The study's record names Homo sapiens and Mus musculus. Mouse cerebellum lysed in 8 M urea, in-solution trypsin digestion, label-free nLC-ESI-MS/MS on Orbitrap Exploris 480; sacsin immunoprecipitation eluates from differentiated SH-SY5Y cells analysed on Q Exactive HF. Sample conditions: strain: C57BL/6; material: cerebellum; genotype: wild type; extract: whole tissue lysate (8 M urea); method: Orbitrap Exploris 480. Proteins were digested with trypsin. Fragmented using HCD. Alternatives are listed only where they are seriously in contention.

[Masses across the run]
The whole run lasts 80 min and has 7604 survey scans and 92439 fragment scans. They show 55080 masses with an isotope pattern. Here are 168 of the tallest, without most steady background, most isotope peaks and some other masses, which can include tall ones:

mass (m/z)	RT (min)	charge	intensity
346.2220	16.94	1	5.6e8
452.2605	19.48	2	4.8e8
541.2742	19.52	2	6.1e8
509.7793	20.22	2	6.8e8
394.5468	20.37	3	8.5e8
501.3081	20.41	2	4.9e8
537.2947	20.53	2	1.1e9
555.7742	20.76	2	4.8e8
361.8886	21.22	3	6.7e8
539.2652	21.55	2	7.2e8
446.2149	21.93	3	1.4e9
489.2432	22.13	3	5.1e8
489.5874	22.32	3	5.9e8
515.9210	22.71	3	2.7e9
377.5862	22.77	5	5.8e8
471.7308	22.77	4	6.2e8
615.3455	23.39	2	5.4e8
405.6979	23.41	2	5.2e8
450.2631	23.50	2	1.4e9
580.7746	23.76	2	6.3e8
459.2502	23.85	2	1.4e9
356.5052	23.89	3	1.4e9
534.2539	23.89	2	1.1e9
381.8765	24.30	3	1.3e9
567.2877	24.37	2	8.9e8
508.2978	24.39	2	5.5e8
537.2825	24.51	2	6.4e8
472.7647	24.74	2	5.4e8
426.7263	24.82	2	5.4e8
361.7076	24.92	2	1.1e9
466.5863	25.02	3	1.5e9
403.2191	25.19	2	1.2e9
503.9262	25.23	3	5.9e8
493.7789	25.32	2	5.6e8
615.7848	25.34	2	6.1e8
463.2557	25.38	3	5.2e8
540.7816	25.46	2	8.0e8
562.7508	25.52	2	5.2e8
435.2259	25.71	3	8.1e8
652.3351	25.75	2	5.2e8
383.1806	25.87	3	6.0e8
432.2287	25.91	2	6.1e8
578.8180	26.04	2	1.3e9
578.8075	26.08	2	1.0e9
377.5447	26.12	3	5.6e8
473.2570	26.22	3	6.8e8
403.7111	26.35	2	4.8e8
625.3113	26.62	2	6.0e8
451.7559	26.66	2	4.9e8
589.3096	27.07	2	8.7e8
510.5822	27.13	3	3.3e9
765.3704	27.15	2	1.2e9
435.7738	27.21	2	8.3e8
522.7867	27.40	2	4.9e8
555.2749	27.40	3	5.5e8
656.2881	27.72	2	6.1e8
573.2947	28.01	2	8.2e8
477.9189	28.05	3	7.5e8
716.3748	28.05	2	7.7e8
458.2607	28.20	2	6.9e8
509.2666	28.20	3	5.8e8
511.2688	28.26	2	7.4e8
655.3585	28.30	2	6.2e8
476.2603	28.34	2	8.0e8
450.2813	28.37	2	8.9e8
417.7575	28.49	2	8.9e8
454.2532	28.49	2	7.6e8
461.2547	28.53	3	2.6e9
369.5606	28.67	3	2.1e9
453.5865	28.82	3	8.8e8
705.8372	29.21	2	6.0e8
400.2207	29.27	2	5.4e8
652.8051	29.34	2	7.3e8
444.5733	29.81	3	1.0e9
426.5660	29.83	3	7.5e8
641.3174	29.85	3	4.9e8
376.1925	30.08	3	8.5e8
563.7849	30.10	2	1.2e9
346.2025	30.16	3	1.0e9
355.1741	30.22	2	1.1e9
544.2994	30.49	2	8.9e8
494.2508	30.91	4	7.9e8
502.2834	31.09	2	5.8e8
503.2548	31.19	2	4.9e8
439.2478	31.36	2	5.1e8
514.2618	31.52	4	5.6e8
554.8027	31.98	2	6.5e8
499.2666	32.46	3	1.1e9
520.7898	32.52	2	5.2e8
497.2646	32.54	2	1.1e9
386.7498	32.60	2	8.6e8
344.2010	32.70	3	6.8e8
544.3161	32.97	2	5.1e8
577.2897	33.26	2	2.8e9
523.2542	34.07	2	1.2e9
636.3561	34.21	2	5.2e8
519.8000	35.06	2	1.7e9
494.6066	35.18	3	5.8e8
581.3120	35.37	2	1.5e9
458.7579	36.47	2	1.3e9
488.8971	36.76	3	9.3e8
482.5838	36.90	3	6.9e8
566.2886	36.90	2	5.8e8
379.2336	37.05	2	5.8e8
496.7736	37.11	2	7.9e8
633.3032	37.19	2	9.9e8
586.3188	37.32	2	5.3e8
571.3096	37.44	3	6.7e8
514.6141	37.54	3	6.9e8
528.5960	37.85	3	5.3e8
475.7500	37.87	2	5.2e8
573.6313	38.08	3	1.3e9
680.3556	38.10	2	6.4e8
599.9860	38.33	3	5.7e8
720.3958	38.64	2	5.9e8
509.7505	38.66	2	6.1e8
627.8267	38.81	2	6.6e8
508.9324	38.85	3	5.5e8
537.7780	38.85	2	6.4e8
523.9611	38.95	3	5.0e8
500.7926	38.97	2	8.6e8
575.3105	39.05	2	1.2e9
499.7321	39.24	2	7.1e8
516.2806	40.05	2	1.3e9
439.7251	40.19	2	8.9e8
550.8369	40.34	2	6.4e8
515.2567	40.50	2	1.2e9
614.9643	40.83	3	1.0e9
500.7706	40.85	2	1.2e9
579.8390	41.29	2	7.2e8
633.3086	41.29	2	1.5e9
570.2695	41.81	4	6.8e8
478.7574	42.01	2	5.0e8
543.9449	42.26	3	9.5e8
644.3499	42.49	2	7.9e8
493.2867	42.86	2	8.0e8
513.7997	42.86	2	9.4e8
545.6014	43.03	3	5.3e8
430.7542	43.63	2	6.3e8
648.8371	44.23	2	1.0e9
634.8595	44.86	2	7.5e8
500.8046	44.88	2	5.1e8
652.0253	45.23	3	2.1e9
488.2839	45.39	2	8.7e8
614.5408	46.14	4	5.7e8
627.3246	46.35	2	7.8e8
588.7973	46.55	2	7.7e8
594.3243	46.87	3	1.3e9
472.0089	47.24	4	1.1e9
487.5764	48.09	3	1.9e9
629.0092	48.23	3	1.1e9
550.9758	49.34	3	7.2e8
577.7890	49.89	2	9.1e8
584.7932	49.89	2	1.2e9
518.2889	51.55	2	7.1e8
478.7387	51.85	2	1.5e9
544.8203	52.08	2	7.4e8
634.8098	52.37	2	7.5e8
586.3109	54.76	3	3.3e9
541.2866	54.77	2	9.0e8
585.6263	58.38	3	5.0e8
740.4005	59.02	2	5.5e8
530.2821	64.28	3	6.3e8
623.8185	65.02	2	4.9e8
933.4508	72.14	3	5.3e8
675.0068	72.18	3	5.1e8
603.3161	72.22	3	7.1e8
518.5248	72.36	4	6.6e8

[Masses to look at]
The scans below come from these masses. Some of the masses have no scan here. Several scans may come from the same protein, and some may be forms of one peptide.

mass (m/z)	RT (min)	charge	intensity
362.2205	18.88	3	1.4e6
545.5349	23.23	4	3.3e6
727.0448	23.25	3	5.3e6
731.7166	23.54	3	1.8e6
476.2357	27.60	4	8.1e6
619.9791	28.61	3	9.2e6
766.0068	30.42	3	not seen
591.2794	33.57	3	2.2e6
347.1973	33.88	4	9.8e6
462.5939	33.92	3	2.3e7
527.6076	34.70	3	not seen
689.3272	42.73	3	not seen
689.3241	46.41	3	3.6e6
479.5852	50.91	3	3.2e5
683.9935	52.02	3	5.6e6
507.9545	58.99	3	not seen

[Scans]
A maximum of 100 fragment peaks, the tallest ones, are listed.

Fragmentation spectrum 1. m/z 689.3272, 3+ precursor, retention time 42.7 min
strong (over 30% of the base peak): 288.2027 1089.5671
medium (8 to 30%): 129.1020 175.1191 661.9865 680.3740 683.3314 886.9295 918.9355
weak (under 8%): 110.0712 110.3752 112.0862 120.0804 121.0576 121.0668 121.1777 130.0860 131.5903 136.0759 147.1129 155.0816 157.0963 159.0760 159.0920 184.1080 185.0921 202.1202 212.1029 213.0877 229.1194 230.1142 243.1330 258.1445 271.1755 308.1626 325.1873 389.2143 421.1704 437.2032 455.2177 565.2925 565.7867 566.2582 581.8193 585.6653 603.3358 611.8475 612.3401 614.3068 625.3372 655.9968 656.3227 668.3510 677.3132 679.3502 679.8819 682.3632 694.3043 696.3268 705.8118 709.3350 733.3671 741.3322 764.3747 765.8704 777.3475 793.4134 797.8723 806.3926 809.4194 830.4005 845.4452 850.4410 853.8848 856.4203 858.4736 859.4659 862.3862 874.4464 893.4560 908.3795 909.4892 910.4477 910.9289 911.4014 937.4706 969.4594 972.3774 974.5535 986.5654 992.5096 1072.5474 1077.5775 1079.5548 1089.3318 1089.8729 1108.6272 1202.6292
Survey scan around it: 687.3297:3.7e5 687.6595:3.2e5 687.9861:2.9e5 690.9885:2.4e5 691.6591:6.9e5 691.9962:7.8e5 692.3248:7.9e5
Candidate: QTLELARNPAMM(+15.99)QEMMR
P(correct): 55%
Other contenders: QTLEIARNPAMM(+15.99)QEMMR, 25%; QTLELARNPAM(+15.99)MQEMMR, 15%
Fragment ions (first sequence):
- Imm-R-NH3, 112.0862
- y_1, 175.1191
- a_2, 202.1202
- b_2-H2O, 212.1029
- b_2-NH3, 213.0877
- b_2, 230.1142
- b_3-H2O, 325.1873
- y_6++, 421.1704
- y_3, 437.2032
- b_4-NH3, 455.2177
- precursor-H2O+++, 683.3314
- y_5, 694.3043
- y_11++, 705.8118
- y_12-CH4SO++, 709.3350
- y_12++, 741.3322
- y_13-CH4SO++, 765.8704
- y_13++, 797.8723
- b_14-H2O++, 806.3926
- y_14-NH3++, 853.8848
- y_14++, 862.3862
- y_7-CH4SO, 908.3795
- b_8-NH3, 909.4892
- y_15++, 918.9355
- y_16++, 969.4594
- y_7, 972.3774
- b_10-NH3, 1077.5775

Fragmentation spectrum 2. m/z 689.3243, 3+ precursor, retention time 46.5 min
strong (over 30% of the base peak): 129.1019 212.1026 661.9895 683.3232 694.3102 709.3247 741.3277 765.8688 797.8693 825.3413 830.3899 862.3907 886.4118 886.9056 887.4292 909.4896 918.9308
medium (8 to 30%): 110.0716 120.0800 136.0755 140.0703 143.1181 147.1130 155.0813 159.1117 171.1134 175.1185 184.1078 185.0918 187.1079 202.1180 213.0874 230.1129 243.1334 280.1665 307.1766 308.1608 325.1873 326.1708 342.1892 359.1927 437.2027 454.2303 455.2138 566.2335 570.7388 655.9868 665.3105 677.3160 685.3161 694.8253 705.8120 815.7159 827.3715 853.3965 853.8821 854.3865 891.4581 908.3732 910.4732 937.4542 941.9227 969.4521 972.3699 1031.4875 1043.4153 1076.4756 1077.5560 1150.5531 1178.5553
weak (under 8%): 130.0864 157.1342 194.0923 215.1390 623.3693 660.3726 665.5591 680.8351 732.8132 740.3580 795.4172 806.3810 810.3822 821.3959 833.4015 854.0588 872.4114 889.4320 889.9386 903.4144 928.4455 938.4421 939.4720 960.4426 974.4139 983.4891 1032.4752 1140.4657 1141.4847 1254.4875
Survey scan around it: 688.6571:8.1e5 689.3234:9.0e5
Candidate: QTLELARNPAM(+15.99)MQEMMR
P(correct): 65%
Other contenders: QTLEIARNPAM(+15.99)MQEMMR, 30%
Fragment ions (first sequence):
- y_1, 175.1185
- a_2, 202.1180
- b_2-H2O, 212.1026
- b_2-NH3, 213.0874
- int TL, 215.1390
- b_2, 230.1129
- int LE, 243.1334
- b_3-H2O, 325.1873
- b_3-NH3, 326.1708
- int ARN, 342.1892
- y_3, 437.2027
- b_4-H2O, 454.2303
- b_4-NH3, 455.2138
- y_4, 566.2335
- y_9++, 570.7388
- precursor-H2O+++, 683.3232
- y_5, 694.3102
- y_11++, 705.8120
- y_12-CH4SO++, 709.3247
- y_12-NH3++, 732.8132
- y_12++, 741.3277
- y_13-CH4SO++, 765.8688
- y_13++, 797.8693
- b_14-H2O++, 806.3810
- y_6, 825.3413
- y_14-CH4SO++, 830.3899
- y_14-H2O++, 853.3965
- y_14-NH3++, 853.8821
- y_14-NH3++ iso1, 854.3865
- y_14++, 862.3907
- y_7-CH4SO, 908.3732
- b_8-NH3, 909.4896
- y_15++, 918.9308
- y_16-CH4SO++, 937.4542
- y_16-H2O++, 960.4426
- y_16++, 969.4521
- y_7, 972.3699
- y_8, 1043.4153
- b_10-NH3, 1077.5560
- y_9, 1140.4657

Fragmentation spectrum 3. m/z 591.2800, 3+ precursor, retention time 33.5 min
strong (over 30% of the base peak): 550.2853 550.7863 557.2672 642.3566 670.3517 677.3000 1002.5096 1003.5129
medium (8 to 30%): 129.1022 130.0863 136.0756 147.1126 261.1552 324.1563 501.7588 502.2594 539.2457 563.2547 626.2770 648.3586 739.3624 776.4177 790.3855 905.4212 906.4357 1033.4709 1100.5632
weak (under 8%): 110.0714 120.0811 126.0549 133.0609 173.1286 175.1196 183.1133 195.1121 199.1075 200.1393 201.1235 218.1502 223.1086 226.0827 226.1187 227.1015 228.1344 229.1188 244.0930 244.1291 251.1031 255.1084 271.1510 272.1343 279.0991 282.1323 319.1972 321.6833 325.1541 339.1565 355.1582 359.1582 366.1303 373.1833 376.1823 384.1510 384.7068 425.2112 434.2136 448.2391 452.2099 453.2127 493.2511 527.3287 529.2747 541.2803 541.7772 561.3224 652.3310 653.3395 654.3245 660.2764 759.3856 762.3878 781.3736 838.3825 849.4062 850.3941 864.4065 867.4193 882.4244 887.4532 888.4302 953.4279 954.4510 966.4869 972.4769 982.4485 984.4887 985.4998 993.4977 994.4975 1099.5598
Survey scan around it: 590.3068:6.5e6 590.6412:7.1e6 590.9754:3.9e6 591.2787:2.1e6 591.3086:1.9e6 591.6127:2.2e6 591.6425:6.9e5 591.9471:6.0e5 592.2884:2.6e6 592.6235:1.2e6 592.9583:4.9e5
Candidate: RNYENLDQLSYDNK
P(correct): 99%
Fragment ions:
- y_1-H2O, 129.1022
- y_1-NH3, 130.0863
- Imm-Y, 136.0756
- y_1, 147.1126
- y_2-NH3, 244.1291
- y_2, 261.1552
- b_2, 271.1510
- b_4++, 282.1323
- b_5++, 339.1565
- y_3-NH3, 359.1582
- int SYD, 366.1303
- y_3, 376.1823
- y_7-H2O++, 425.2112
- b_3, 434.2136
- b_7++, 453.2127
- y_4, 539.2457
- b_4, 563.2547
- y_5, 626.2770
- b_5-NH3, 660.2764
- b_5, 677.3000
- y_6, 739.3624
- a_6, 762.3878
- b_6, 790.3855
- y_7-H2O, 849.4062
- y_7-NH3, 850.3941
- y_7, 867.4193
- y_8, 982.4485
- b_8, 1033.4709
Probable co-eluting peptide: DREVGIPPEQSLETAK (3+, m/z 590.31): y_2 218.1502, b_2 272.1343, y_3 319.1972, y_4 448.2391, b_5 557.2672, y_5 561.3224, y_6 648.3586, b_6 670.3517, y_7 776.4177, b_9 993.4977, y_9 1002.5096, y_10 1099.5598

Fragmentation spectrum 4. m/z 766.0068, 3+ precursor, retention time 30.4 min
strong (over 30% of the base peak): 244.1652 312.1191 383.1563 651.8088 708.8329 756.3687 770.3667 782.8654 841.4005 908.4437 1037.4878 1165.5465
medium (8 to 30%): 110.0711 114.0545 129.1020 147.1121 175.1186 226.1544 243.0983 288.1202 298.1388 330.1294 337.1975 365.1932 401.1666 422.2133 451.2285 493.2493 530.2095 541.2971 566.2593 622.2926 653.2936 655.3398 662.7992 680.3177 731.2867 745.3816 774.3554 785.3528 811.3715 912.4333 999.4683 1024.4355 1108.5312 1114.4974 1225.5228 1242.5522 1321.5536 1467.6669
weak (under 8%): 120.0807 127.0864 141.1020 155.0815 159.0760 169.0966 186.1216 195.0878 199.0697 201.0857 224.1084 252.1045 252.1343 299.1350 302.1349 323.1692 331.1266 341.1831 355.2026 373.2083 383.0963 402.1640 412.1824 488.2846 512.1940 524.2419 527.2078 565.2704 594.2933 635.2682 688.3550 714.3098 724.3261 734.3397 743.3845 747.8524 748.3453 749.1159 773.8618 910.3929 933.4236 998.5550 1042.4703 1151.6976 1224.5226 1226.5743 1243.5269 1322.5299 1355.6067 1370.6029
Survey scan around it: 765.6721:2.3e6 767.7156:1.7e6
Candidate: not identified

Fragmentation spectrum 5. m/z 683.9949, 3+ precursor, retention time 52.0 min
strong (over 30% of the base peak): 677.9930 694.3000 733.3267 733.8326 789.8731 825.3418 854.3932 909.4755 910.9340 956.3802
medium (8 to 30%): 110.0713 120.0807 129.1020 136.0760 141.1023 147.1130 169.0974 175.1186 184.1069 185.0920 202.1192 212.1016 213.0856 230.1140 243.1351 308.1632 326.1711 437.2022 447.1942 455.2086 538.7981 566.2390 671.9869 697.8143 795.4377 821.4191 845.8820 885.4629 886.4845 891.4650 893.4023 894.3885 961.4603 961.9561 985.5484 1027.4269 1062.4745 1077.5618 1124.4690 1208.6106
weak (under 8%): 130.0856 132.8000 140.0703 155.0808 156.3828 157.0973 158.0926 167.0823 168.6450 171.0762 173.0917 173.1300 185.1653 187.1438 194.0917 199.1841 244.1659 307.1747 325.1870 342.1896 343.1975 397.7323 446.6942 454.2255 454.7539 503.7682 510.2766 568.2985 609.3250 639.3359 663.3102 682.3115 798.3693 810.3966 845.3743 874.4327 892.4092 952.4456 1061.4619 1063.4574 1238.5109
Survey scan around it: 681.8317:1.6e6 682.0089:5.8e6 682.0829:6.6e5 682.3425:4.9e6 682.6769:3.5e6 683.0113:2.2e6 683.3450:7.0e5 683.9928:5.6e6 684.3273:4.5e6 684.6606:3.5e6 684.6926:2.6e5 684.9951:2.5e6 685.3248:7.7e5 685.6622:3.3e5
Candidate: QTLELARNPAMMQEMMR
P(correct): 70%
Other contenders: QTLEIARNPAMMQEMMR, 30%
Fragment ions (first sequence):
- int PA-CO, 141.1023
- y_1-NH3, 158.0926
- int PA, 169.0974
- y_1, 175.1186
- a_2, 202.1192
- b_2-H2O, 212.1016
- b_2-NH3, 213.0856
- b_2, 230.1140
- int LE, 243.1351
- b_3-H2O, 325.1870
- b_3-NH3, 326.1711
- int ARN, 342.1896
- b_3, 343.1975
- b_7-H2O++, 397.7323
- y_3, 437.2022
- b_4-H2O, 454.2255
- b_8-H2O++, 454.7539
- b_4-NH3, 455.2086
- b_9-NH3++, 503.7682
- b_10-H2O++, 538.7981
- y_4, 566.2390
- b_5-NH3, 568.2985
- b_6-NH3, 639.3359
- precursor-H2O+++, 677.9930
- y_5, 694.3000
- y_11++, 697.8143
- y_12++, 733.3267
- y_12++ iso1, 733.8326
- y_13++, 789.8731
- b_7-NH3, 795.4377
- y_6, 825.3418
- y_14-NH3++, 845.8820
- y_14++, 854.3932
- b_8-NH3, 909.4755
- y_15++, 910.9340
- y_16-H2O++, 952.4456
- y_7, 956.3802
- y_16++, 961.4603
- y_16++ iso1, 961.9561
- y_8, 1027.4269
- b_10-NH3, 1077.5618
- y_9, 1124.4690
- b_11-NH3, 1208.6106
- y_10, 1238.5109

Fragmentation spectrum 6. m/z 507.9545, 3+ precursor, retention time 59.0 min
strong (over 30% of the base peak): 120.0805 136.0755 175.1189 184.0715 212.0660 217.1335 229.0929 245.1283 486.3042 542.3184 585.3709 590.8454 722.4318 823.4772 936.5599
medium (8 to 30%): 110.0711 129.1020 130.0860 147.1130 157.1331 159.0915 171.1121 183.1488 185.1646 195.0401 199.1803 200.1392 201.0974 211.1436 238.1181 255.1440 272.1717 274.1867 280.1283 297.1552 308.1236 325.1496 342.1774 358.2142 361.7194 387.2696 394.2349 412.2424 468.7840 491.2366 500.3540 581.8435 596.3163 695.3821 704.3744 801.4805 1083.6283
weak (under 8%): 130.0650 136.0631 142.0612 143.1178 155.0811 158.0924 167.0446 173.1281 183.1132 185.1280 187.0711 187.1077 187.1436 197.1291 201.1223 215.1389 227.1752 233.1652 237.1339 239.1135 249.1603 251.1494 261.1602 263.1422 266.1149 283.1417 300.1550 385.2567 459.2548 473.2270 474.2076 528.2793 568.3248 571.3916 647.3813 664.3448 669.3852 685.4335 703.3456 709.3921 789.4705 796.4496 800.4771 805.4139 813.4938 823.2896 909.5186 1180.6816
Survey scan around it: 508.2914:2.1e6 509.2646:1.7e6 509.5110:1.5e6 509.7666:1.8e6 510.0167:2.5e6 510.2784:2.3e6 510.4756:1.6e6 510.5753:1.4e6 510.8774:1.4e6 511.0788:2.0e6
Candidate: NNLPFLTHVTLPR
P(correct): 99%
Fragment ions:
- Imm-H, 110.0711
- Imm-F, 120.0805
- y_1-NH3, 158.0924
- int VT-CO, 173.1281
- y_1, 175.1189
- int VT-H2O, 183.1132
- int LP-CO, 183.1488
- int LT-CO, 187.1436
- int LT-H2O, 197.1291
- a_2, 201.0974
- int VT, 201.1223
- int LP, 211.1436
- b_2-NH3, 212.0660
- int LT, 215.1389
- int PF-CO, 217.1335
- b_2, 229.0929
- int FL-CO, 233.1652
- int HV, 237.1339
- int TH, 239.1135
- int PF, 245.1283
- y_2-NH3, 255.1440
- int FL, 261.1602
- y_2, 272.1717
- b_3-NH3, 325.1496
- b_3, 342.1774
- int LPF, 358.2142
- y_6++, 361.7194
- y_3, 385.2567
- y_10+++, 394.2349
- y_7++, 412.2424
- y_8++, 468.7840
- y_4, 486.3042
- y_9++, 542.3184
- y_10-H2O++, 581.8435
- y_5, 585.3709
- y_10++, 590.8454
- int PFLTH, 596.3163
- y_11++, 647.3813
- int PFLTHV, 695.3821
- y_6, 722.4318
- y_7, 823.4772
- y_8, 936.5599
- y_9, 1083.6283
- y_10, 1180.6816

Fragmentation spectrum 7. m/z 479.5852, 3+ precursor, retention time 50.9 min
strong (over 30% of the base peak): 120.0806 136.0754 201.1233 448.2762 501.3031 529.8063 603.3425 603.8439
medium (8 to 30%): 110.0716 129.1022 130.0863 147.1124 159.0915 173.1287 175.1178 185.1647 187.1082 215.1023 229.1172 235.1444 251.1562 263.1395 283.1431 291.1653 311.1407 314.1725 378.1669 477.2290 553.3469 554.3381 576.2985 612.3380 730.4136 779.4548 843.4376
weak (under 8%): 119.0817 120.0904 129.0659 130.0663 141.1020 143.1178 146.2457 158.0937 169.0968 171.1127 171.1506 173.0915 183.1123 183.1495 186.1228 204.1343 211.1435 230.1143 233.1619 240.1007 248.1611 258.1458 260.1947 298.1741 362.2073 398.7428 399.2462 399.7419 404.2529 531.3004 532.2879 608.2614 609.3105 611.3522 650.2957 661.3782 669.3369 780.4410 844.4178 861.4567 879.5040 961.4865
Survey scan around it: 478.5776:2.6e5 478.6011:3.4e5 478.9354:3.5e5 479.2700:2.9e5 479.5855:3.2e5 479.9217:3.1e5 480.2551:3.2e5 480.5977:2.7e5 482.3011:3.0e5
Candidate: VDVYVMTQPLSGK
P(correct): 99%
Fragment ions:
- y_1-H2O, 129.1022
- y_1-NH3, 130.0863
- Imm-Y, 136.0754
- y_1, 147.1124
- y_2-H2O, 186.1228
- a_2, 187.1082
- y_2, 204.1343
- b_2, 215.1023
- y_5++, 251.1562
- int LSG, 258.1458
- y_3, 291.1653
- int PLS, 298.1741
- b_3, 314.1725
- int VYV, 362.2073
- int DVY, 378.1669
- y_4, 404.2529
- b_4, 477.2290
- y_5, 501.3031
- b_5, 576.2985
- y_6-H2O, 611.3522
- y_6-NH3, 612.3380
- y_12++, 669.3369
- y_7, 730.4136
- y_8-H2O, 843.4376
- y_8-NH3, 844.4178
- y_8, 861.4567

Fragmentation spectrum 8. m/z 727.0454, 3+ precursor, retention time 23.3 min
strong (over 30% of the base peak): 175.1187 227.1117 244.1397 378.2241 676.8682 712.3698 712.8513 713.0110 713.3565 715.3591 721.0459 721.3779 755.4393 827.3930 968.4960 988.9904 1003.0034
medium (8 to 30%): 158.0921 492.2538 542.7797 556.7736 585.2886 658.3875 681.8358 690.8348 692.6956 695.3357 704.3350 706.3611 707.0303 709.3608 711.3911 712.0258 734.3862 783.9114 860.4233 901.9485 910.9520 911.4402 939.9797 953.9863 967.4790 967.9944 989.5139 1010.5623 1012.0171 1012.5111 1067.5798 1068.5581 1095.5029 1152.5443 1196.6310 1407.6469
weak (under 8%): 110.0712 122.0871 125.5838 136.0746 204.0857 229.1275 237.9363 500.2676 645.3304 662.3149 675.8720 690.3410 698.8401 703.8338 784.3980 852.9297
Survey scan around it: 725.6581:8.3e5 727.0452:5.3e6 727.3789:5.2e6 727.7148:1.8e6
Candidate: SRGPSQVDREGPGTPPTTLAR
P(correct): 99%
Fragment ions:
- y_1-NH3, 158.0921
- y_1, 175.1187
- b_2-NH3, 227.1117
- y_2-NH3, 229.1275
- b_2, 244.1397
- y_7++, 378.2241
- b_9++, 492.2538
- b_10++, 556.7736
- b_11++, 585.2886
- y_6, 658.3875
- b_13++, 662.3149
- y_13++, 676.8682
- b_7-NH3, 695.3357
- b_14-H2O++, 703.8338
- b_14-NH3++, 704.3350
- b_7, 712.3698
- b_14++, 712.8513
- b_14++ iso1, 713.3565
- precursor-H2O+++, 721.0459
- precursor-NH3+++, 721.3779
- y_14++, 734.3862
- y_7, 755.4393
- y_15++, 783.9114
- b_8, 827.3930
- b_17++, 860.4233
- b_18-H2O++, 901.9485
- b_18++, 910.9520
- y_18++, 939.9797
- b_19++, 967.4790
- y_19++, 968.4960
- b_20++, 1003.0034
- y_10, 1010.5623
- y_11, 1067.5798
- b_10-NH3, 1095.5029
- b_11-NH3, 1152.5443
- y_12, 1196.6310
- b_14-NH3, 1407.6469

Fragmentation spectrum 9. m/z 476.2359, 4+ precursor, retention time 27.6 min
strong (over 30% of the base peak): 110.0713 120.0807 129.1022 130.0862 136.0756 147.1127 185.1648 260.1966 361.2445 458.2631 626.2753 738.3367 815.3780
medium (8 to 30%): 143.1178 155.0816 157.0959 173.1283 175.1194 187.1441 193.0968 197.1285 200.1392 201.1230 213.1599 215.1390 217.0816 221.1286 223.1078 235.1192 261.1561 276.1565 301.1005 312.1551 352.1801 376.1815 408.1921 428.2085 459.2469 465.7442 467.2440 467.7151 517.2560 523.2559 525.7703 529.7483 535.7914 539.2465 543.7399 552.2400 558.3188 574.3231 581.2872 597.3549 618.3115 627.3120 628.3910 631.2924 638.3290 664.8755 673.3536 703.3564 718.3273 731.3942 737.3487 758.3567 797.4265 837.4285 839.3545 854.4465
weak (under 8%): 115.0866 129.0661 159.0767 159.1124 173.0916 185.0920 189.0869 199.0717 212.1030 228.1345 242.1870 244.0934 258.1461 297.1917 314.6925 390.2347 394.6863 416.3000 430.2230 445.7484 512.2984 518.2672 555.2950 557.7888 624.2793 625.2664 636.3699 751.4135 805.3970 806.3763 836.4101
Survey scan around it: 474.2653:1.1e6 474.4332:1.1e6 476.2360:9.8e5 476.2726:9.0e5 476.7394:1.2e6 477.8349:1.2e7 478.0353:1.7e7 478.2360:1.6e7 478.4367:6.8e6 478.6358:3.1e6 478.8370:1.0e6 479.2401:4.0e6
Candidate: KRNYENLDQLSYDNK as its M+2 isotope
P(correct): 99%
Fragment ions:
- y_1-H2O, 129.1022
- y_1-NH3, 130.0862
- Imm-Y, 136.0756
- y_1, 147.1127
- y_2, 261.1561
- y_3, 376.1815
- b_6-NH3++, 394.6863
- b_8++, 517.2560
- y_4, 539.2465
- b_9++, 581.2872
- y_5, 626.2753
- b_6, 805.3970

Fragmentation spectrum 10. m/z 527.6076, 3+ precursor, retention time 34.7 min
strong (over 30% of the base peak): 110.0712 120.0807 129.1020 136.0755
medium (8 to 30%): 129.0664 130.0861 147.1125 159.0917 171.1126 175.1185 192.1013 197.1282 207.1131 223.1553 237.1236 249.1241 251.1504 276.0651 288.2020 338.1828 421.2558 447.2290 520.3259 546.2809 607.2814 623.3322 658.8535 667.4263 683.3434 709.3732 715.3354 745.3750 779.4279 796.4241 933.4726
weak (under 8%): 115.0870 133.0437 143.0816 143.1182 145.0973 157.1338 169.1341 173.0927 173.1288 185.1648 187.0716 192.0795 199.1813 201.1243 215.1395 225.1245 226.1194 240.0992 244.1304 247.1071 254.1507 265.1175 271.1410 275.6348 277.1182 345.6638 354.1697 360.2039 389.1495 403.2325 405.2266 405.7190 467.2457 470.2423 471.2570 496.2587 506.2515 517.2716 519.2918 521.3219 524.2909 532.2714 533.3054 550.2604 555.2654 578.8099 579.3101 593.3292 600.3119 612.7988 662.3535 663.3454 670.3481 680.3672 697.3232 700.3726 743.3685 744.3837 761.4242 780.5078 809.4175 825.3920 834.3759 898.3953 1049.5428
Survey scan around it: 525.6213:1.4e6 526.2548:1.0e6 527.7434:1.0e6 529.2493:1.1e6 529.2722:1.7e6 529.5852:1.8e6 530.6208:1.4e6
Candidate: YTAAQLHLHWGQR
P(correct): 99%
Fragment ions:
- Imm-H, 110.0712
- Imm-Y, 136.0755
- Imm-W, 159.0917
- y_1, 175.1185
- int TAA-H2O, 226.1194
- a_2, 237.1236
- int TAA, 244.1304
- b_2-H2O, 247.1071
- b_2, 265.1175
- int AAQ, 271.1410
- y_3, 360.2039
- y_7++, 467.2457
- y_4, 546.2809
- y_9-NH3++, 579.3101
- y_10++, 623.3322
- y_11++, 658.8535
- y_5, 683.3434
- y_12-H2O++, 700.3726
- y_12++, 709.3732
- y_6, 796.4241
- y_7, 933.4726

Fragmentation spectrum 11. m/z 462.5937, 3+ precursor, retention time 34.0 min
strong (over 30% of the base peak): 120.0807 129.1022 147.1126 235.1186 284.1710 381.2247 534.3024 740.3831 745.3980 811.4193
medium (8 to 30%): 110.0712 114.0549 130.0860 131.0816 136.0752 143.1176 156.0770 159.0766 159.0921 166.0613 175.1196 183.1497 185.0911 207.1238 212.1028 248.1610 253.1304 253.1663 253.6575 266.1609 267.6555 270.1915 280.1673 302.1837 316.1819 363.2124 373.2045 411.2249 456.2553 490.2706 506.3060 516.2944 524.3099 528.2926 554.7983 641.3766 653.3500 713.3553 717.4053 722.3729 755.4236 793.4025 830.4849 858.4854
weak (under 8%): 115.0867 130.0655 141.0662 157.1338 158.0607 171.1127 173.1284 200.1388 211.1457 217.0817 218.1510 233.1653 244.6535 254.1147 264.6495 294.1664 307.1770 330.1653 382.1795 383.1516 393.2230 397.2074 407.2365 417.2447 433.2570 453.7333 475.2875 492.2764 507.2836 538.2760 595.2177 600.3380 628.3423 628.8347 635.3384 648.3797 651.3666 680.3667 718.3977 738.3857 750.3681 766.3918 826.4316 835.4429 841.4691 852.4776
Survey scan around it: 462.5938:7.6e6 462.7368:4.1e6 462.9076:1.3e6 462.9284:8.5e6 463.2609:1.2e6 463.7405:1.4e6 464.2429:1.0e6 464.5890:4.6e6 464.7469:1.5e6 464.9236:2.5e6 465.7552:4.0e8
Candidate: LRYTPNIFPHK
P(correct): 99%
Fragment ions:
- Imm-H, 110.0712
- Imm-F, 120.0807
- y_1-H2O, 129.1022
- y_1-NH3, 130.0860
- Imm-Y, 136.0752
- y_1, 147.1126
- int PH-CO, 207.1238
- int PN, 212.1028
- int PH, 235.1186
- b_2-NH3, 253.1663
- y_4++, 264.6495
- y_2-H2O, 266.1609
- b_4++, 267.6555
- b_2, 270.1915
- y_2, 284.1710
- b_5-H2O++, 307.1770
- b_5++, 316.1819
- y_3-H2O, 363.2124
- b_6++, 373.2045
- y_3, 381.2247
- b_3, 433.2570
- a_4, 506.3060
- b_4-H2O, 516.2944
- y_4, 528.2926
- b_4, 534.3024
- y_5, 641.3766
- a_6, 717.4053
- y_6-NH3, 738.3857
- b_6, 745.3980
- y_6, 755.4236
- a_7, 830.4849
- y_7-NH3, 835.4429
- y_7, 852.4776
- b_7, 858.4854

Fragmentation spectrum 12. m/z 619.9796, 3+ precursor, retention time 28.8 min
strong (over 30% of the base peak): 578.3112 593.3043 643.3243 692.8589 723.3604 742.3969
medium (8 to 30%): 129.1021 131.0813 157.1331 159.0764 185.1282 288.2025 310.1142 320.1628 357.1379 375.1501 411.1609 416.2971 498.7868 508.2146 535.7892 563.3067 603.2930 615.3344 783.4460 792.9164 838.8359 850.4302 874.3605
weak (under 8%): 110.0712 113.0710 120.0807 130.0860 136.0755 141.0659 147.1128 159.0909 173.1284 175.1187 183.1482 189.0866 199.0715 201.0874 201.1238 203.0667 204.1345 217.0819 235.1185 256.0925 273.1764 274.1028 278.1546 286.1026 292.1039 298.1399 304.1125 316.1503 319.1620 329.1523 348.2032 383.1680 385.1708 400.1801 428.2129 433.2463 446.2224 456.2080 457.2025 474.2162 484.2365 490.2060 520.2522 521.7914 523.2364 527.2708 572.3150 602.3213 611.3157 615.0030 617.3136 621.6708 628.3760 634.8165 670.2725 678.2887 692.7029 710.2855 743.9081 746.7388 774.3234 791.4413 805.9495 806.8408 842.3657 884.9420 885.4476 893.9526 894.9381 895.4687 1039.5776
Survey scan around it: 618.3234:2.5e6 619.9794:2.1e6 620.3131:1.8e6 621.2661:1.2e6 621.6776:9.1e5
Candidate: ASDTVVC(+57.02)EGRPQVLNGR
P(correct): 99%
Fragment ions:
- a_2, 131.0813
- b_2-H2O, 141.0659
- b_2, 159.0764
- int TV-CO, 173.1284
- y_1, 175.1187
- int DT-CO, 189.0866
- int DT-H2O, 199.0715
- int TV, 201.1238
- int SD, 203.0667
- int DT, 217.0819
- b_3-H2O, 256.0925
- b_3, 274.1028
- int SDT-H2O, 286.1026
- int DTV-H2O, 298.1399
- int SDT, 304.1125
- int DTV, 316.1503
- y_3-NH3, 329.1523
- b_4-H2O, 357.1379
- b_4, 375.1501
- a_5, 446.2224
- b_5-H2O, 456.2080
- b_5, 474.2162
- y_9++, 498.7868
- y_10++, 563.3067
- y_11-NH3++, 634.8165
- y_11++, 643.3243
- y_12++, 692.8589
- y_13++, 742.3969
- y_7, 783.4460
- y_14++, 792.9164
- y_15++, 850.4302
- y_16-H2O++, 884.9420
- y_16-H2O++ iso1, 885.4476
- y_16++, 893.9526

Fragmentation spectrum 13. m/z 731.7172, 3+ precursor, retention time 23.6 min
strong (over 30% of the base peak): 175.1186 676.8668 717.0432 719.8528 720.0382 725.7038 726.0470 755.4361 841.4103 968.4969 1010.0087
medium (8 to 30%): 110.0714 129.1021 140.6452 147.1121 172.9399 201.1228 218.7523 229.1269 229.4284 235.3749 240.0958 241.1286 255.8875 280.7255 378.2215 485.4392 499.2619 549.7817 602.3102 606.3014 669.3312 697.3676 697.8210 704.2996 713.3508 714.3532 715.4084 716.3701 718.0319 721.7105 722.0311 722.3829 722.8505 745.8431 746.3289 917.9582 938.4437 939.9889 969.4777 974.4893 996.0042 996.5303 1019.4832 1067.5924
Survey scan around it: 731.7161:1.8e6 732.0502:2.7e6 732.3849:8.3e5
Against scan 8, this peptide measures about 14.02 Da heavier. Recurring here: scan 8's y_1, y_7, y_7++, y_11, y_13++, y_18++ and y_19++. Shifted by that mass, divided by the ion's charge: that scan's b_8 to 841.4103, b_13++ to 669.3312, b_14++ to 719.8528, b_18++ to 917.9582, b_19++ to 974.4893.
Candidate: SR(+14.02)GPSQVDREGPGTPPTTLAR
P(correct): 85%
Fragment ions:
- y_1, 175.1186
- y_2-NH3, 229.1269
- b_2-NH3, 241.1286
- y_7++, 378.2215
- b_5, 499.2619
- b_13++, 669.3312
- y_13++, 676.8668
- b_14++, 719.8528
- precursor-H2O+++, 725.7038
- precursor-NH3+++, 726.0470
- y_7, 755.4361
- b_8, 841.4103
- b_18++, 917.9582
- y_18++, 939.9889
- y_19++, 968.4969
- b_19++, 974.4893
- b_20++, 1010.0087
- y_11, 1067.5924

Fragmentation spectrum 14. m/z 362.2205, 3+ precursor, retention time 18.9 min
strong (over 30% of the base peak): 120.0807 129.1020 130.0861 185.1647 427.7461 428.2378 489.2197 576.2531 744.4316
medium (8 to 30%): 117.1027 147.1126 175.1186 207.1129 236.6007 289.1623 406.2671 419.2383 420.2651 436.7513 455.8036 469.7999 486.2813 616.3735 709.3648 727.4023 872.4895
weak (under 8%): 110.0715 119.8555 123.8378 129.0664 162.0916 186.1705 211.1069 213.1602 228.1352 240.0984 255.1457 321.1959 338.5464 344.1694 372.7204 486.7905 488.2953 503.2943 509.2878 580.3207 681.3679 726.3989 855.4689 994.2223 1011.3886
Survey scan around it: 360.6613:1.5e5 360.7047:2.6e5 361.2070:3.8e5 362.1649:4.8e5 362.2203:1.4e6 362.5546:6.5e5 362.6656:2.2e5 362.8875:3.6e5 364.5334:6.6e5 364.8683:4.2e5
Candidate: LVQQLRAEK
P(correct): 99%
Fragment ions:
- y_1-H2O, 129.1020
- y_1-NH3, 130.0861
- y_1, 147.1126
- a_2, 185.1647
- a_2 iso1, 186.1705
- b_2, 213.1602
- int VQ, 228.1352
- y_6++, 372.7204
- y_7-H2O++, 427.7461
- y_7-NH3++, 428.2378
- y_7++, 436.7513
- y_8++, 486.2813
- y_4, 503.2943
- y_5, 616.3735
- y_6-NH3, 727.4023
- y_6, 744.4316
- y_7-NH3, 855.4689
- y_7, 872.4895

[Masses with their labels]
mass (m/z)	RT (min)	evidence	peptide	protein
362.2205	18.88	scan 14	LVQQLRAEK	Plekha6
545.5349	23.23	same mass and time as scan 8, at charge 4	SRGPSQVDREGPGTPPTTLAR	Pitpnm1
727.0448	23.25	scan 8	SRGPSQVDREGPGTPPTTLAR	Pitpnm1
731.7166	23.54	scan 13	SR(+14.02)GPSQVDREGPGTPPTTLAR	Pitpnm1
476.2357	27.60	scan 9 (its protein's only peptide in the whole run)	KRNYENLDQLSYDNK as its M+2 isotope	Grin1 (rests on one peptide)
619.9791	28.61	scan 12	ASDTVVC(+57.02)EGRPQVLNGR	Pitpnm1
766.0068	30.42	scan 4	unassigned	-
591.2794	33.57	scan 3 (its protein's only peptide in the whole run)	RNYENLDQLSYDNK	Grin1 (rests on one peptide)
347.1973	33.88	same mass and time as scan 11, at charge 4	LRYTPNIFPHK	Ppa2
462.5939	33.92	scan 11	LRYTPNIFPHK	Ppa2
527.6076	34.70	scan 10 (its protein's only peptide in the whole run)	YTAAQLHLHWGQR	Ca14 (rests on one peptide)
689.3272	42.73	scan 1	QTLELARNPAMM(+15.99)QEMMR (site uncertain)	Ubqln1 (or a close relative)
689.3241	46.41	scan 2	QTLELARNPAM(+15.99)MQEMMR (I or L uncertain)	Ubqln1 (or a close relative)
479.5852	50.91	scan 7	VDVYVMTQPLSGK	Pitpnm1
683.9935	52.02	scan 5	QTLELARNPAMMQEMMR (I or L uncertain)	Ubqln1 (or a close relative)
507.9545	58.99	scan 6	NNLPFLTHVTLPR	Lpgat1

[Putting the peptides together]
- Scans 3 and 9: 2 peptides of Glutamate receptor (Grin1, A2AI21). These scans cover residues 193-207 of its 959 residues.
- Scans 7, 8, 12 and 13: 3 peptides of Membrane-associated phosphatidylinositol transfer protein 1 (Pitpnm1, O35954). These scans cover residues 921-937, 953-965 and 1209-1229 of its 1243 residues.